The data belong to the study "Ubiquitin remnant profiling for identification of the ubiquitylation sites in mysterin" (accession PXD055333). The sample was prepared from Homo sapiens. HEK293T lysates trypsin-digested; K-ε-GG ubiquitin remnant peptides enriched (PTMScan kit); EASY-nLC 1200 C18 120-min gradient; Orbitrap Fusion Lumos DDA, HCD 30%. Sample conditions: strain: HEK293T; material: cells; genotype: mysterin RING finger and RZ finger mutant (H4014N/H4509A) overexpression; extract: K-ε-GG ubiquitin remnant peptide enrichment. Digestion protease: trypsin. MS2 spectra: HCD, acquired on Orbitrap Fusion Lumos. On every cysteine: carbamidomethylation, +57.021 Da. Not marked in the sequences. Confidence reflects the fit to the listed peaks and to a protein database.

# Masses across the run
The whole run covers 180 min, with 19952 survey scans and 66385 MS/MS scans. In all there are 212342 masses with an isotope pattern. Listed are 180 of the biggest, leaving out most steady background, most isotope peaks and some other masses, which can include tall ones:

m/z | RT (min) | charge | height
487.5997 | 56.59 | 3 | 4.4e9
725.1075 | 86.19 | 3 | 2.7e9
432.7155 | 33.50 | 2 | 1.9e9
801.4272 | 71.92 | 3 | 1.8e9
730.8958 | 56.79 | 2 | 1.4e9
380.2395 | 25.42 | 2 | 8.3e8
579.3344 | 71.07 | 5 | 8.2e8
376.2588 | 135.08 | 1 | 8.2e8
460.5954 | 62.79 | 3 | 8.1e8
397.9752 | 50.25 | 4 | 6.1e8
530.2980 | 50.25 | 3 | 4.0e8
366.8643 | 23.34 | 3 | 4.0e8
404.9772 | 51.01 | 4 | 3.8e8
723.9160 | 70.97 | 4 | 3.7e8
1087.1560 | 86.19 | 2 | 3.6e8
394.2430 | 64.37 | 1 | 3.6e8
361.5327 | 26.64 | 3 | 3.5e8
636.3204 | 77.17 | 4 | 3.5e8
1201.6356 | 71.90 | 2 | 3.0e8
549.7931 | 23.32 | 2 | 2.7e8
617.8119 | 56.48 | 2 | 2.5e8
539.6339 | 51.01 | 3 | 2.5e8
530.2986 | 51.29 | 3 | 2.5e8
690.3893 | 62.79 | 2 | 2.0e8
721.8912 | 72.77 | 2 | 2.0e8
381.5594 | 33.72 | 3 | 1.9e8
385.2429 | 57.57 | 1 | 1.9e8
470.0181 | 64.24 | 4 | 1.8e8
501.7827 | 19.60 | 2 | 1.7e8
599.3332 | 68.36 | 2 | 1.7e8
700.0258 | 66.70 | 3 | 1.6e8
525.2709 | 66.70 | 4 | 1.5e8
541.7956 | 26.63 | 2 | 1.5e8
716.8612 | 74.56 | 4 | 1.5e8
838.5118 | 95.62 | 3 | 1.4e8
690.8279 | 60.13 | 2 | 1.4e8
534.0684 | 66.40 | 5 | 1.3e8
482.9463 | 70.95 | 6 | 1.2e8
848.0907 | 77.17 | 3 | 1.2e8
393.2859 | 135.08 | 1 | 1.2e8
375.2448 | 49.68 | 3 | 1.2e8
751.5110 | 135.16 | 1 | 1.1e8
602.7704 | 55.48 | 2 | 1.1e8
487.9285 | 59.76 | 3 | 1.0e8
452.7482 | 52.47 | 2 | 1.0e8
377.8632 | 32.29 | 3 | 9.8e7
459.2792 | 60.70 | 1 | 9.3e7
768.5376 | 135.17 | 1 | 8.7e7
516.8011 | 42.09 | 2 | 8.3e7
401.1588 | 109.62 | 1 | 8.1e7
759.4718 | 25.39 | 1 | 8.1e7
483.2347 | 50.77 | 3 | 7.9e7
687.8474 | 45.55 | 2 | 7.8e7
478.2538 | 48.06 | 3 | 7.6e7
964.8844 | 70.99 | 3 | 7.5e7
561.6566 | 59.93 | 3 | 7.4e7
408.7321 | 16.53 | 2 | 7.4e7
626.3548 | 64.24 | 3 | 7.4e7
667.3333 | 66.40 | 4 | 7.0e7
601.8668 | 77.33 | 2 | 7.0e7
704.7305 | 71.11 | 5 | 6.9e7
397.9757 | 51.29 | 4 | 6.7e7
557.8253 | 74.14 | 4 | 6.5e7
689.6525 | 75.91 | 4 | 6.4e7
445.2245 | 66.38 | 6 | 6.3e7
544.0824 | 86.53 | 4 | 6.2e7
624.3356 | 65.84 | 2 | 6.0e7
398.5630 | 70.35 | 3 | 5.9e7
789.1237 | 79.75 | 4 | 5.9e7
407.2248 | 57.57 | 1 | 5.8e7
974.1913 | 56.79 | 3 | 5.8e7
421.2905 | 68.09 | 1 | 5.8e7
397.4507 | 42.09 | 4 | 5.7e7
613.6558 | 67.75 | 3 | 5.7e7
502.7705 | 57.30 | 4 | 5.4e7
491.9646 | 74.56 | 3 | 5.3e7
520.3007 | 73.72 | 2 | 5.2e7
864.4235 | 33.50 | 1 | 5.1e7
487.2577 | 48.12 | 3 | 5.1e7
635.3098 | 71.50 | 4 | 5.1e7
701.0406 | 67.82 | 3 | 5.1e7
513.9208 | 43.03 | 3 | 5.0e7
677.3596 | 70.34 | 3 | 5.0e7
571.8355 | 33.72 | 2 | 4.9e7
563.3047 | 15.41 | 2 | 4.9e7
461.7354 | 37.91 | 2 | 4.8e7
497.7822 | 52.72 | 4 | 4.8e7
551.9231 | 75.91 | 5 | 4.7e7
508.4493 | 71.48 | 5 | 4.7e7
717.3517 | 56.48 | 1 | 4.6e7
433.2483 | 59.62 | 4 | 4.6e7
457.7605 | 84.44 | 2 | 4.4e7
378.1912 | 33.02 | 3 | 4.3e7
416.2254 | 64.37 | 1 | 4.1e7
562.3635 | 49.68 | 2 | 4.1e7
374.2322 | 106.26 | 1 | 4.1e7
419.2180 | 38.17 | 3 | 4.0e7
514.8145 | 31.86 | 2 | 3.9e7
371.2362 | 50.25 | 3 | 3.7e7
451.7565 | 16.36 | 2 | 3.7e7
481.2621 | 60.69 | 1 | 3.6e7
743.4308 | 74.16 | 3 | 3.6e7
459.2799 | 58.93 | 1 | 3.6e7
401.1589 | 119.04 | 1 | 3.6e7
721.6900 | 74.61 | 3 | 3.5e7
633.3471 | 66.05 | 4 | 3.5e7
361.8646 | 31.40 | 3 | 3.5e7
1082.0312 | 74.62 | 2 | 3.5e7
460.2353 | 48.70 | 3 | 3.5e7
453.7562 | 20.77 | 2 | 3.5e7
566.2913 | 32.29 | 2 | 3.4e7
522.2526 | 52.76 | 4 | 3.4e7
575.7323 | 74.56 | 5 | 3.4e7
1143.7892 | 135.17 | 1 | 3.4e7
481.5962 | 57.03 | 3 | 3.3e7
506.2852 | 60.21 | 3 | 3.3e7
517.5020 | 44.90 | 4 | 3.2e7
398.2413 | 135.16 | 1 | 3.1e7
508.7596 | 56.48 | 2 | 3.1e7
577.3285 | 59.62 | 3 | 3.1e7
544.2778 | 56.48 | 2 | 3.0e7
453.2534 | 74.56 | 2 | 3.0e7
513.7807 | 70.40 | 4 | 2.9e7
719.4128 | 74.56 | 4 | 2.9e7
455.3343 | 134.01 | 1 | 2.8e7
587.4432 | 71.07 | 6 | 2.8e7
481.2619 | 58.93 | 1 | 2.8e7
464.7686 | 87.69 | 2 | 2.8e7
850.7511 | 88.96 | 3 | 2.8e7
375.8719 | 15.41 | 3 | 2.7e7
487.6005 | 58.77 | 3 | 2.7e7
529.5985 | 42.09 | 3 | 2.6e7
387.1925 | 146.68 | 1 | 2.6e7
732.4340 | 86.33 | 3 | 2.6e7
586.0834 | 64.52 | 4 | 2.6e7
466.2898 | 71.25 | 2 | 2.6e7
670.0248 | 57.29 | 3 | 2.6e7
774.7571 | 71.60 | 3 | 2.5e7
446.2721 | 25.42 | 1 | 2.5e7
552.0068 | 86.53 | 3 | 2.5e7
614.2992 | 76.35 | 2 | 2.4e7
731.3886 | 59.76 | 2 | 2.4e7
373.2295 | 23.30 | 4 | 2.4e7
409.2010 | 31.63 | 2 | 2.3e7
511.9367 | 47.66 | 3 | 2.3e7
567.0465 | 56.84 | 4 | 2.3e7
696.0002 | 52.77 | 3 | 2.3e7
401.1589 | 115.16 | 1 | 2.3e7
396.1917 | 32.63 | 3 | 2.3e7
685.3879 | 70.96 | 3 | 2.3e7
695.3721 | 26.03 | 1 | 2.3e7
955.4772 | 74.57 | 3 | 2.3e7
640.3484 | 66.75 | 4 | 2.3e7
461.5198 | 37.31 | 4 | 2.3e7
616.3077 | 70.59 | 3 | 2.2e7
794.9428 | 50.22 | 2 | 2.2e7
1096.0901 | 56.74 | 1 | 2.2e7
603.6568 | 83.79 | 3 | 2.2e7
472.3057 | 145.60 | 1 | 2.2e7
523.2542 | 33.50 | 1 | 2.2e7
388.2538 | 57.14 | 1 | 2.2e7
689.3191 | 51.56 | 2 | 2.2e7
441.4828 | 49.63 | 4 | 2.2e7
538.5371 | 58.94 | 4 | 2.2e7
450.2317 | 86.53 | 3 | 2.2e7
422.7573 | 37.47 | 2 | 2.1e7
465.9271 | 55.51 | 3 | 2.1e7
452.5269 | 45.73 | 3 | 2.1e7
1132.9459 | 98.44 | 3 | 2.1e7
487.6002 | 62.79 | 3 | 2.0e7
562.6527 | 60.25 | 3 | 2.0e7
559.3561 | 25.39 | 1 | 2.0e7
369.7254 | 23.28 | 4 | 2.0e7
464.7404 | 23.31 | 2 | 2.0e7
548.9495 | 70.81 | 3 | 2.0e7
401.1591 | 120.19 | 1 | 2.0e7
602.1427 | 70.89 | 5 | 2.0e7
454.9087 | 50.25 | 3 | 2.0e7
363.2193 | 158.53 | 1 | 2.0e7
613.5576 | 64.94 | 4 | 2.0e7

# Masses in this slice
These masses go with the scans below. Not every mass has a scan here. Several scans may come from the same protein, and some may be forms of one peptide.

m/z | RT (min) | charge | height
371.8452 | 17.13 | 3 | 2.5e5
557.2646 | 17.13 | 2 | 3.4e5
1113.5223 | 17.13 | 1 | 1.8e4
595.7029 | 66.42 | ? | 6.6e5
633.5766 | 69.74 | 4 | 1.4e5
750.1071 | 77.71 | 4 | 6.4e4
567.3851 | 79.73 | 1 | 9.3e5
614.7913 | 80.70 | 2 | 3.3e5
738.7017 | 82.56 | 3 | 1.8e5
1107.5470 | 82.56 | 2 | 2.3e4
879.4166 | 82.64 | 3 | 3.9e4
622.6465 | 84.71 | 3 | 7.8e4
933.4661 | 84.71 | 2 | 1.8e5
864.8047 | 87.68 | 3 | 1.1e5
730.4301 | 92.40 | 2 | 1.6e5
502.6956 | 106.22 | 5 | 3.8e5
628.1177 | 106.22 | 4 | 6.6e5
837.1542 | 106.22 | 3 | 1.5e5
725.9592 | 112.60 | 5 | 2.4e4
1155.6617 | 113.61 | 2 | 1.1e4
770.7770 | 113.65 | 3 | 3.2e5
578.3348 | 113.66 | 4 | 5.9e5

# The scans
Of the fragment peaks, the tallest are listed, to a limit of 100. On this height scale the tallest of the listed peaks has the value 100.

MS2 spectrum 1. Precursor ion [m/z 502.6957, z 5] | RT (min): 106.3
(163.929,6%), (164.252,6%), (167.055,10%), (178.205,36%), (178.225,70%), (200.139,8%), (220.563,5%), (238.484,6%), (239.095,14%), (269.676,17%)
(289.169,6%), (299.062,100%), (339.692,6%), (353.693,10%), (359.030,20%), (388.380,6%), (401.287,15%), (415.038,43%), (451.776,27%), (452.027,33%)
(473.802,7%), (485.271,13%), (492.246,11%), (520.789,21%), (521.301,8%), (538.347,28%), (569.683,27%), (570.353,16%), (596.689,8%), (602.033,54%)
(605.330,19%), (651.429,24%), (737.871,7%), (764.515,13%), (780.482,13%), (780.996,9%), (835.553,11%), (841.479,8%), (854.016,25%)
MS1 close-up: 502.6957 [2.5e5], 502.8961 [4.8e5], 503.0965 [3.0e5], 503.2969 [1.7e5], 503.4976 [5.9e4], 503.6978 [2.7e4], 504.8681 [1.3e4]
Identified fragments: 401.29 [y3], 538.35 [y4], 269.68 [y4++], 651.43 [y5], 764.52 [y6], 835.55 [y7], 780.48 [y13++], 854.02 [y14++], 569.68 [y14+++], 602.03 [y15+++], 200.14 [b2], 492.25 [b4], 605.33 [b5], 353.69 [b6++]
Possible sequences: {"AKEYITPFIRPVMQALLHIIR": "99%"}
Protein: Importin-7 (IPO7, O95373)

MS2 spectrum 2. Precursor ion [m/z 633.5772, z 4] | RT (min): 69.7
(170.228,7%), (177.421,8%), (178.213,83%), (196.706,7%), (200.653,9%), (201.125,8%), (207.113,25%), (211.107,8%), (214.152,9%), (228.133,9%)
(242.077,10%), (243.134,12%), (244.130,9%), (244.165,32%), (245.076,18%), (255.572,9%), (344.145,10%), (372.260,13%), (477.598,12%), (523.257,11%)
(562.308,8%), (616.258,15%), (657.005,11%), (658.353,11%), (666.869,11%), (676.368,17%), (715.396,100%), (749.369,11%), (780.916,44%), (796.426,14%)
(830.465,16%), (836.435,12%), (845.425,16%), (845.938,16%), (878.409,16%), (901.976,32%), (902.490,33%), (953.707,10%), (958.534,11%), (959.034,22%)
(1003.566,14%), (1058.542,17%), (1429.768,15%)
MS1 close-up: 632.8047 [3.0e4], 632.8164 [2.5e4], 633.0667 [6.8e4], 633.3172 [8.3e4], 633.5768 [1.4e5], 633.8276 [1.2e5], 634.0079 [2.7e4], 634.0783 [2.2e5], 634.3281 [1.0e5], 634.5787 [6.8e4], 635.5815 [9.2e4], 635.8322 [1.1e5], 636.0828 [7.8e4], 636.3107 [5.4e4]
Identified fragments: 244.17 [y2], 372.26 [y3], 1003.57 [y9], 666.87 [y11++], 1429.77 [y12], 715.40 [y12++], 780.92 [y13++], 845.43 [y14++], 901.98 [y15++], 958.53 [y16++], 796.43 [y20+++], 616.26 [b6], 658.35 [y11-NH3++], 836.44 [y14-H2O++], 242.08 [b3-H2O], 228.13 [internal-VQ], 243.13 [internal-LE], 245.08 [internal-DE], 344.15 [internal-DEV], 959.03 [y16++ M+1]
Possible sequences: {"GSDEVQILEMPSK(+114.04)TSVCALKPK": "80%", "GSDEVQILEMPSKTSVCALK(+114.04)PK": "10%"}
The peaks do not settle the modification site.
Protein: Guanine nucleotide-binding protein subunit beta-like protein 1 (GNB1L, Q9BYB4)

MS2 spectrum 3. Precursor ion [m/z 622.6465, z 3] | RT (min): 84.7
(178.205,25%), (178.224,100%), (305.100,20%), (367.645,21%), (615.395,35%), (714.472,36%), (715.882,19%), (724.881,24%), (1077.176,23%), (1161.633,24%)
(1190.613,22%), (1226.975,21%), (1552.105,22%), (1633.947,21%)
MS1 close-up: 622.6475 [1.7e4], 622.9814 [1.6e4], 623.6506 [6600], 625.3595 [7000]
Identified fragments: 615.40 [y4], 714.47 [y5], 1161.63 [y10], 724.88 [y13++], 305.10 [b2], 715.88 [y13-H2O++]
Possible sequences: {"(+42.01)-MMLGTEGGEGFVVK(+114.04)VR": "90%"}
Protein: Heterogeneous nuclear ribonucleoprotein H (HNRNPH1, P31943)

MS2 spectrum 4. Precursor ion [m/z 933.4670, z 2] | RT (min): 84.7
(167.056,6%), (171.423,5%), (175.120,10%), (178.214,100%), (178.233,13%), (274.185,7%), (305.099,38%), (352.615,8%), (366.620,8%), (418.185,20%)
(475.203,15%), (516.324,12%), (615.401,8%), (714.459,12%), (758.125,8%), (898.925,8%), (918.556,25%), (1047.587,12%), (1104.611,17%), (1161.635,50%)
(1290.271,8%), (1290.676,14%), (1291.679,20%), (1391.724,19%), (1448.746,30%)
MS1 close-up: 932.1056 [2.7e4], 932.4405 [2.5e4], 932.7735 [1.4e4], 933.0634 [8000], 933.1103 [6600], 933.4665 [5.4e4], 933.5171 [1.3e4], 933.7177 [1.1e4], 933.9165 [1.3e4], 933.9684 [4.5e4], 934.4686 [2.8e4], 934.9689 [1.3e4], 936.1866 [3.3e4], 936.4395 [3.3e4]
Same neutral mass as scan 3, at another charge and at about the same time. Recurring here: that scan's b2, y5 and y10.
Identified fragments: 175.12 [y1], 274.19 [y2], 516.32 [y3], 714.46 [y5], 918.56 [y7], 1047.59 [y8], 1104.61 [y9], 1161.64 [y10], 1290.68 [y11], 1391.72 [y12], 1448.75 [y13], 305.10 [b2], 418.19 [b3], 475.20 [b4], 1291.68 [y11 M+1]
Possible sequences: {"(+42.01)-MMLGTEGGEGFVVK(+114.04)VR": "99%"}
Protein: Heterogeneous nuclear ribonucleoprotein H (HNRNPH1, P31943)

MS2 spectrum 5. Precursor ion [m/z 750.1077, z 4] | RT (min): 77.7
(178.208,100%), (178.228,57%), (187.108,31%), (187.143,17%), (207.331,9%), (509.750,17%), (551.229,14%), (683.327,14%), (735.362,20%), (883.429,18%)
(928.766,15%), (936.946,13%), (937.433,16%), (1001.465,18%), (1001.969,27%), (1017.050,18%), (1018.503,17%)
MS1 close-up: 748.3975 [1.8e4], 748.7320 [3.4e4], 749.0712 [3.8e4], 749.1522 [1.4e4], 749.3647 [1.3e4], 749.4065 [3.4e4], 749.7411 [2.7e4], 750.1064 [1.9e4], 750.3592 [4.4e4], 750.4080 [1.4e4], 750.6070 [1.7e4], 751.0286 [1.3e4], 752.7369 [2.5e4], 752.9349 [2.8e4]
Identified fragments: 735.36 [y4], 1018.50 [y6], 509.75 [y6++], 936.95 [y13++], 1001.47 [y14++], 187.11 [a2], 1001.97 [y14++ M+1]
Possible sequences: {"DVPNETLQVEEDDRPELPWWK(+114.04)CK": "55%"}
Protein: Importin-7 (IPO7, O95373), if the peptide is right

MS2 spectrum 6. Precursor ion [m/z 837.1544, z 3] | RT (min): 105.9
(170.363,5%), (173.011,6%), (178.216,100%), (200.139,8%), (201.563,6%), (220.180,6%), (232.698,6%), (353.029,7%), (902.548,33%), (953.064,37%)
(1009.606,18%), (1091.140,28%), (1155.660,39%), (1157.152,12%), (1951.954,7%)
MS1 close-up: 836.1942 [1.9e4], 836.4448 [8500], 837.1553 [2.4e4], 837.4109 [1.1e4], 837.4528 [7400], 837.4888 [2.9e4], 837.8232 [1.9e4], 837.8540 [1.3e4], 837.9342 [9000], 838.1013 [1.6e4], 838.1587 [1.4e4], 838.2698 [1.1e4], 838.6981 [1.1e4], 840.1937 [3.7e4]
Identified fragments: 902.55 [y15++], 953.06 [y16++], 1009.61 [y17++], 1091.14 [y18++], 1155.66 [y19++], 200.14 [b2]
Possible sequences: {"AKEYITPFIRPVMQALLHIIR": "90%"}
Protein: Importin-7 (IPO7, O95373)

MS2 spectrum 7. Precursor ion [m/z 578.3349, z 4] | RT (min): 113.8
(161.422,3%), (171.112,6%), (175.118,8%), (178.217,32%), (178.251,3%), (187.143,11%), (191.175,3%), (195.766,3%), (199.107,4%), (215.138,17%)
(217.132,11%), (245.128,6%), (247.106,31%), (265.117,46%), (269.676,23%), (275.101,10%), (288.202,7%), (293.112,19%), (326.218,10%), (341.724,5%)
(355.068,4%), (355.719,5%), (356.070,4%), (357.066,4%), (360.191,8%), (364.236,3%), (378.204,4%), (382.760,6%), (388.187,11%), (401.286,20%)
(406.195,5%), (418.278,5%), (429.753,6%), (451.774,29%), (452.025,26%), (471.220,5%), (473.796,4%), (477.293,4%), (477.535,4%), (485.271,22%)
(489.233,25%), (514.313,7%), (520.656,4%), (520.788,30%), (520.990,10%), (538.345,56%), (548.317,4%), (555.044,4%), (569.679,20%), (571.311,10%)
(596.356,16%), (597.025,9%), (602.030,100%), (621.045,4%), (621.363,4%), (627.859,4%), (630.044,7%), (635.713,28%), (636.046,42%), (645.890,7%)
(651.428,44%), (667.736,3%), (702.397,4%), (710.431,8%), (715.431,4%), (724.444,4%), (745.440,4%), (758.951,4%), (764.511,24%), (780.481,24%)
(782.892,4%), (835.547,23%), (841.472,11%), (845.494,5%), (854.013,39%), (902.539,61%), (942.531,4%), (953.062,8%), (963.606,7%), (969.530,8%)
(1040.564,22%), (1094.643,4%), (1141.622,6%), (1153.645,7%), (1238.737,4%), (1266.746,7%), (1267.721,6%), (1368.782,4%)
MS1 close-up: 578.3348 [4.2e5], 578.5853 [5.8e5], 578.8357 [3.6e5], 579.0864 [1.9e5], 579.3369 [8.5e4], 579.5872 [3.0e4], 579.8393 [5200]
Compared with scan 1, this peptide measures about 199.13 Da lighter. The peaks in common include that scan's y4++, y5, y6, y7, y13++, y14++, y14+++ and y15+++. Moved by the same mass: scan 1's b4 to 293.11 (b2 here), b5 to 406.20 (b3 here).
Identified fragments: 175.12 [y1], 288.20 [y2], 401.29 [y3], 538.35 [y4], 269.68 [y4++], 651.43 [y5], 326.22 [y5++], 764.51 [y6], 382.76 [y6++], 835.55 [y7], 418.28 [y7++], 963.61 [y8], 1094.64 [y9], 645.89 [y11++], 780.48 [y13++], 520.66 [y13+++], 854.01 [y14++], 569.68 [y14+++], 902.54 [y15++], 602.03 [y15+++], 953.06 [y16++], 635.71 [y16+++], 293.11 [b2], 406.20 [b3], 473.80 [y8-NH3++], 715.43 [y12-NH3++], 845.49 [y14-NH3++], 275.10 [b2-H2O], 388.19 [b3-H2O], 489.23 [b4-H2O], 265.12 [a2], 378.20 [a3], 171.11 [internal-TP-CO], 187.14 [internal-IT-CO], 199.11 [internal-TP], 215.14 [internal-IT], 217.13 [internal-PF-CO], 245.13 [internal-PF], 364.24 [internal-LLH], 514.31 [internal-PFIR], 710.43 [internal-PFIRPV], 636.05 [y16+++ M+1]
Possible sequences: {"EYITPFIRPVMQALLHIIR": "99%"}
Protein: Importin-7 (IPO7, O95373)

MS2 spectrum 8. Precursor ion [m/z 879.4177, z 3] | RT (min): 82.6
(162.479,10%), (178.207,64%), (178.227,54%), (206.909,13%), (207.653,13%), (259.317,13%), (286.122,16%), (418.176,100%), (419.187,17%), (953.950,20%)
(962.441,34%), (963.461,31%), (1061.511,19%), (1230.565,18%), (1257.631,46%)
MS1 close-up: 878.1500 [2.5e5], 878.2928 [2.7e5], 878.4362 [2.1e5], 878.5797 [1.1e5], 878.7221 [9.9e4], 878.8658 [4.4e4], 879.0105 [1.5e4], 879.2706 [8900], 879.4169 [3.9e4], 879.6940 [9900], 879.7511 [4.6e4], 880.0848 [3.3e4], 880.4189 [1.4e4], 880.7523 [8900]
Identified fragments: 418.18 [y4], 962.44 [b8], 1257.63 [b11], 286.12 [internal-PGM]
Possible sequences: {"HGGYK(+114.04)FSAPVVPSSFNFGGPAPGMN": "60%"}
Protein: Importin-7 (IPO7, O95373), if the peptide is right

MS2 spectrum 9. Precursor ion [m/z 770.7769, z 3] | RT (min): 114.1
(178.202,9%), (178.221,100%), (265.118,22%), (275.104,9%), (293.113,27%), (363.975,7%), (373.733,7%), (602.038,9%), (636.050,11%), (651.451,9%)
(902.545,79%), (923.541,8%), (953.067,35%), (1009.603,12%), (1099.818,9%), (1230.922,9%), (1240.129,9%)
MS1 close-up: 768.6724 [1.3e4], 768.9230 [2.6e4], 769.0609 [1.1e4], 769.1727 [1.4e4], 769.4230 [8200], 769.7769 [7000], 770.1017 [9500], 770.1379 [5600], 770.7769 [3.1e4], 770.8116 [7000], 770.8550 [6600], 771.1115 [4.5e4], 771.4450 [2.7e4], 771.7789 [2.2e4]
The same neutral mass as scan 7, in a different charge state and at about the same time. Recurring here: scan 7's b2, y15++ and y16++.
Identified fragments: 902.55 [y15++], 953.07 [y16++], 1009.60 [y17++], 293.11 [b2], 275.10 [b2-H2O], 265.12 [a2]
Possible sequences: {"EYITPFIRPVMQALLHIIR": "60%"}
Protein: Importin-7 (IPO7, O95373), if the peptide is right

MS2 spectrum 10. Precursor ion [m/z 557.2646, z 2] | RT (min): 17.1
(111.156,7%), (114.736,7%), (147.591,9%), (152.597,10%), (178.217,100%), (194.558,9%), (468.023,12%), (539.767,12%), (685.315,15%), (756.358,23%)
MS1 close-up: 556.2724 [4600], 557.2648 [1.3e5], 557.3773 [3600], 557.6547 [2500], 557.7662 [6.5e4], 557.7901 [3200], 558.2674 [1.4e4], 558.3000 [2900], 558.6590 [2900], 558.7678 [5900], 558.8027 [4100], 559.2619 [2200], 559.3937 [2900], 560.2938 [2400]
Identified fragments: 685.32 [y5], 756.36 [y6]
Possible sequences: {"DK(+114.04)ANMQHR": "90%"}
Protein: Heterogeneous nuclear ribonucleoprotein H (HNRNPH1, P31943) (or a close relative)

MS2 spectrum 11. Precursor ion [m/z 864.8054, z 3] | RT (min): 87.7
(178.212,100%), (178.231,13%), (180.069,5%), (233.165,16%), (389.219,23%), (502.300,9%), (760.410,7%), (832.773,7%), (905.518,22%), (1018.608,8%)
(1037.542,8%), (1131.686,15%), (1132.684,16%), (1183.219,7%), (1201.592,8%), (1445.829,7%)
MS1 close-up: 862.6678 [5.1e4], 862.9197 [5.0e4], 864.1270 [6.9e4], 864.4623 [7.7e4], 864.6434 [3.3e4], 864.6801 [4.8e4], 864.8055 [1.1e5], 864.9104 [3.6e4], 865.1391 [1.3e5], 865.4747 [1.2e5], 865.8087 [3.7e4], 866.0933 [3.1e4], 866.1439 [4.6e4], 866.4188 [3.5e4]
Identified fragments: 905.52 [y6], 1018.61 [y7], 1131.69 [y8], 1445.83 [y11], 389.22 [b3], 502.30 [b4], 1037.54 [y17-NH3++], 233.17 [a2], 1132.68 [y8 M+1]
Possible sequences: {"FIQLLSDQSDQSVLIQK(+114.04)QIFK": "90%"}
Protein: Importin-7 (IPO7, O95373)

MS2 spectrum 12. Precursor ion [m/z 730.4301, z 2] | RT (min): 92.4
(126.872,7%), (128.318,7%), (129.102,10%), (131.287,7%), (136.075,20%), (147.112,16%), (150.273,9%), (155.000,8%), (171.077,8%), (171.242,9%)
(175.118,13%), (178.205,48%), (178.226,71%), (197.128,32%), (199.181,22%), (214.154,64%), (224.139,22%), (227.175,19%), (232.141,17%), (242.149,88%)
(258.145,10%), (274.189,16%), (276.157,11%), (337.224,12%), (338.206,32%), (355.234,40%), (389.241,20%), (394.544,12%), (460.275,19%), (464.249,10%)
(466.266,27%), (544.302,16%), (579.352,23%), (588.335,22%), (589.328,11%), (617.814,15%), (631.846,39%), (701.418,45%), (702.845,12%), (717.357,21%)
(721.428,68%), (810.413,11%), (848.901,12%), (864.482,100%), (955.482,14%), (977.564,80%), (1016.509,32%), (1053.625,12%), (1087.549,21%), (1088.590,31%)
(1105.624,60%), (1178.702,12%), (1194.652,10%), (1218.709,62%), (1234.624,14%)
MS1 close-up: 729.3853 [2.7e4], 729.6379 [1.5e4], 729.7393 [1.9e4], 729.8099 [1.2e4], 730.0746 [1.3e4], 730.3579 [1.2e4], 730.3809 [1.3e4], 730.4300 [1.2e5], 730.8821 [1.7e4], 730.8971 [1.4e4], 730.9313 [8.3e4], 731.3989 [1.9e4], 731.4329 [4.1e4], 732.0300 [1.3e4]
Identified fragments: 147.11 [y1], 276.16 [y2], 389.24 [y3], 460.28 [y4], 588.34 [y5], 701.42 [y6], 864.48 [y7], 977.56 [y8], 1105.62 [y9], 1218.71 [y10], 242.15 [b2], 355.23 [b3], 129.10 [y1-H2O], 258.15 [y2-H2O], 1088.59 [y9-NH3], 224.14 [b2-H2O], 337.22 [b3-H2O], 338.21 [b3-NH3], 466.27 [b4-NH3], 579.35 [b5-NH3], 214.15 [a2], 721.43 [p-H2O++], 199.18 [internal-LL-CO], 227.18 [internal-LL], 136.08 [imm(Y)]
Possible sequences: {"QLLQLYLQALEK": "99%"}
Protein: DNA fragmentation factor subunit alpha (DFFA, O00273)

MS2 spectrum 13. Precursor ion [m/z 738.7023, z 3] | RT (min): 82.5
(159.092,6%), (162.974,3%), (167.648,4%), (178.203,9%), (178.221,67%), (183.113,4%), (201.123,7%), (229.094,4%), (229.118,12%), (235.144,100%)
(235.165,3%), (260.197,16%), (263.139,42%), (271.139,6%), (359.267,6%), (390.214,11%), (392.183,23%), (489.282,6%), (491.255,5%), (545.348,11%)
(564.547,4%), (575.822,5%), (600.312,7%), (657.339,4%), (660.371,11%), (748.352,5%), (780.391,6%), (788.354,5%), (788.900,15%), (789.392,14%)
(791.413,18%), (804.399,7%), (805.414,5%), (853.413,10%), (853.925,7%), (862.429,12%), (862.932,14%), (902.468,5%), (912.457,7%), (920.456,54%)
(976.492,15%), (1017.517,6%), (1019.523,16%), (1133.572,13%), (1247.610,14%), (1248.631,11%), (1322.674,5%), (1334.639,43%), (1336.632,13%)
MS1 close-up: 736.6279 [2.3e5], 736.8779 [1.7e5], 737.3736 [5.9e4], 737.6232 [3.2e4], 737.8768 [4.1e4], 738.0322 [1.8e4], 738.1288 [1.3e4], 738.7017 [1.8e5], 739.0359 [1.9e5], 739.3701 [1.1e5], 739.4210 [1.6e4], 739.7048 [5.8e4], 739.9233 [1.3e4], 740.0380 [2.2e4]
Identified fragments: 260.20 [y2], 359.27 [y3], 545.35 [y4], 660.37 [y5], 791.41 [y6], 920.46 [y7], 1019.52 [y8], 1133.57 [y9], 1247.61 [y10], 1334.64 [y11], 788.90 [y12++], 862.43 [y13++], 976.49 [y15++], 263.14 [b2], 392.18 [b3], 491.26 [b4], 780.39 [y12-NH3++], 853.41 [y13-H2O++], 853.93 [y13-NH3++], 1017.52 [y16-NH3++], 235.14 [a2], 201.12 [internal-VE-CO], 229.09 [internal-NN], 229.12 [internal-VE], 390.21 [internal-FK(+114.04)], 489.28 [internal-VFK(+114.04)], 159.09 [imm(W)], 862.93 [y13++ M+1]
Possible sequences: {"YVEVFK(+114.04)SNNVEMDWVLK": "99%"}
Protein: Heterogeneous nuclear ribonucleoprotein H (HNRNPH1, P31943)

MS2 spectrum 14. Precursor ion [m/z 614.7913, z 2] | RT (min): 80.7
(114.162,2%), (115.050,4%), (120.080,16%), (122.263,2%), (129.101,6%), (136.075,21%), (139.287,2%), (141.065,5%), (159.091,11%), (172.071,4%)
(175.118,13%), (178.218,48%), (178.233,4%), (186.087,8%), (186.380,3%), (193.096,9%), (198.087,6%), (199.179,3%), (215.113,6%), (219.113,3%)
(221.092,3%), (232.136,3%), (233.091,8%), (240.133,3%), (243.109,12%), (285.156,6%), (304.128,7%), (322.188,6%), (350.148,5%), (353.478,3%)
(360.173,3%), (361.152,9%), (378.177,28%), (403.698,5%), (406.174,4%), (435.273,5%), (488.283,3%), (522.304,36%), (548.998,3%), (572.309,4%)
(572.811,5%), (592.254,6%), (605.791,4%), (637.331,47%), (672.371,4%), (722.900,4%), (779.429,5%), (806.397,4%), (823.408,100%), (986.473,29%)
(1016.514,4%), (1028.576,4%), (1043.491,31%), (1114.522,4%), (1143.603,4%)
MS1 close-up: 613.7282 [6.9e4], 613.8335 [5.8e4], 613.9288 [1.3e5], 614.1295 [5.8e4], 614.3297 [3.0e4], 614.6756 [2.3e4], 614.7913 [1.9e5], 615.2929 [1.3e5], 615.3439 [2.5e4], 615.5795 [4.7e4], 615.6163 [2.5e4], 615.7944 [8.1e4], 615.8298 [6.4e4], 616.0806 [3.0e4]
Identified fragments: none made
Possible sequences: no confident match

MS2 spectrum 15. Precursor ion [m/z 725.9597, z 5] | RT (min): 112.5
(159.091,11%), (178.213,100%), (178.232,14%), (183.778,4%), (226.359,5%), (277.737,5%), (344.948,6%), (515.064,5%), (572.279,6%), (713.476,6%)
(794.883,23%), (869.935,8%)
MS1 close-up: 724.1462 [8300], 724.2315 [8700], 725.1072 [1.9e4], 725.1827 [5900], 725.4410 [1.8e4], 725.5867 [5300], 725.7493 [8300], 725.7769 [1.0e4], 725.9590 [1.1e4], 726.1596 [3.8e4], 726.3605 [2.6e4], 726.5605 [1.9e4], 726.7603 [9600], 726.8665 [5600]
Identified fragments: 794.88 [y13++], 572.28 [b5], 869.94 [b15++], 159.09 [imm(W)]
Possible sequences: {"FPNNVEPVTNHFITQWLNDVDCFLGLHDRK": "60%"}
Protein: Importin-7 (IPO7, O95373), if the peptide is right

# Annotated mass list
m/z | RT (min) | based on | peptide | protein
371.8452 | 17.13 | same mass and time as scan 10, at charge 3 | DK(+114.04)ANMQHR | HNRNPH1 (or a close relative)
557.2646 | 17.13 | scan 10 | DK(+114.04)ANMQHR | HNRNPH1 (or a close relative)
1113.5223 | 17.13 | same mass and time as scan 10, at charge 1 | DK(+114.04)ANMQHR | HNRNPH1 (or a close relative)
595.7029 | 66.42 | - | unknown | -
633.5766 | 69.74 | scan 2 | GSDEVQILEMPSK(+114.04)TSVCALKPK (site uncertain) | GNB1L
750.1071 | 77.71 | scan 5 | DVPNETLQVEEDDRPELPWWK(+114.04)CK (uncertain) | IPO7, if the peptide is right
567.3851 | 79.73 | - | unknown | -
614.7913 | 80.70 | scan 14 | unknown | -
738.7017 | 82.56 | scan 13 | YVEVFK(+114.04)SNNVEMDWVLK | HNRNPH1
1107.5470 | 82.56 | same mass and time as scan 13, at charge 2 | YVEVFK(+114.04)SNNVEMDWVLK | HNRNPH1
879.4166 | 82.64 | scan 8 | HGGYK(+114.04)FSAPVVPSSFNFGGPAPGMN (uncertain) | IPO7, if the peptide is right
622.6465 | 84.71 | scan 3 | (+42.01)-MMLGTEGGEGFVVK(+114.04)VR | HNRNPH1
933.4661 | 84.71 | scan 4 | (+42.01)-MMLGTEGGEGFVVK(+114.04)VR | HNRNPH1
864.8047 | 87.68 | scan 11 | FIQLLSDQSDQSVLIQK(+114.04)QIFK | IPO7
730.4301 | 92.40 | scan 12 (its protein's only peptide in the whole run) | QLLQLYLQALEK | DFFA (rests on one peptide)
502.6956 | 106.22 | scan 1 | AKEYITPFIRPVMQALLHIIR | IPO7
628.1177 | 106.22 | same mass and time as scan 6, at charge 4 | AKEYITPFIRPVMQALLHIIR | IPO7
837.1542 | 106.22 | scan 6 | AKEYITPFIRPVMQALLHIIR | IPO7
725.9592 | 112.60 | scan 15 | FPNNVEPVTNHFITQWLNDVDCFLGLHDRK (uncertain) | IPO7, if the peptide is right
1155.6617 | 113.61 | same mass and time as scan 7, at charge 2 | EYITPFIRPVMQALLHIIR | IPO7
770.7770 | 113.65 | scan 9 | EYITPFIRPVMQALLHIIR (uncertain) | IPO7, if the peptide is right
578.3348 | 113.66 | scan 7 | EYITPFIRPVMQALLHIIR | IPO7

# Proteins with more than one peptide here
- Scans 1, 6, 7 and 11: 3 peptides of Importin-7 (IPO7, O95373). These scans cover residues 185-205 and 531-551 of its 1038 residues. Scans 5, 8, 9 and 15 may belong here too.
- Scans 3, 4, 10 and 13: 3 peptides of Heterogeneous nuclear ribonucleoprotein H (HNRNPH1, P31943). These scans cover residues 1-16, 82-98 and 348-355 of its 449 residues. 1 of the peptides could also come from a close relative.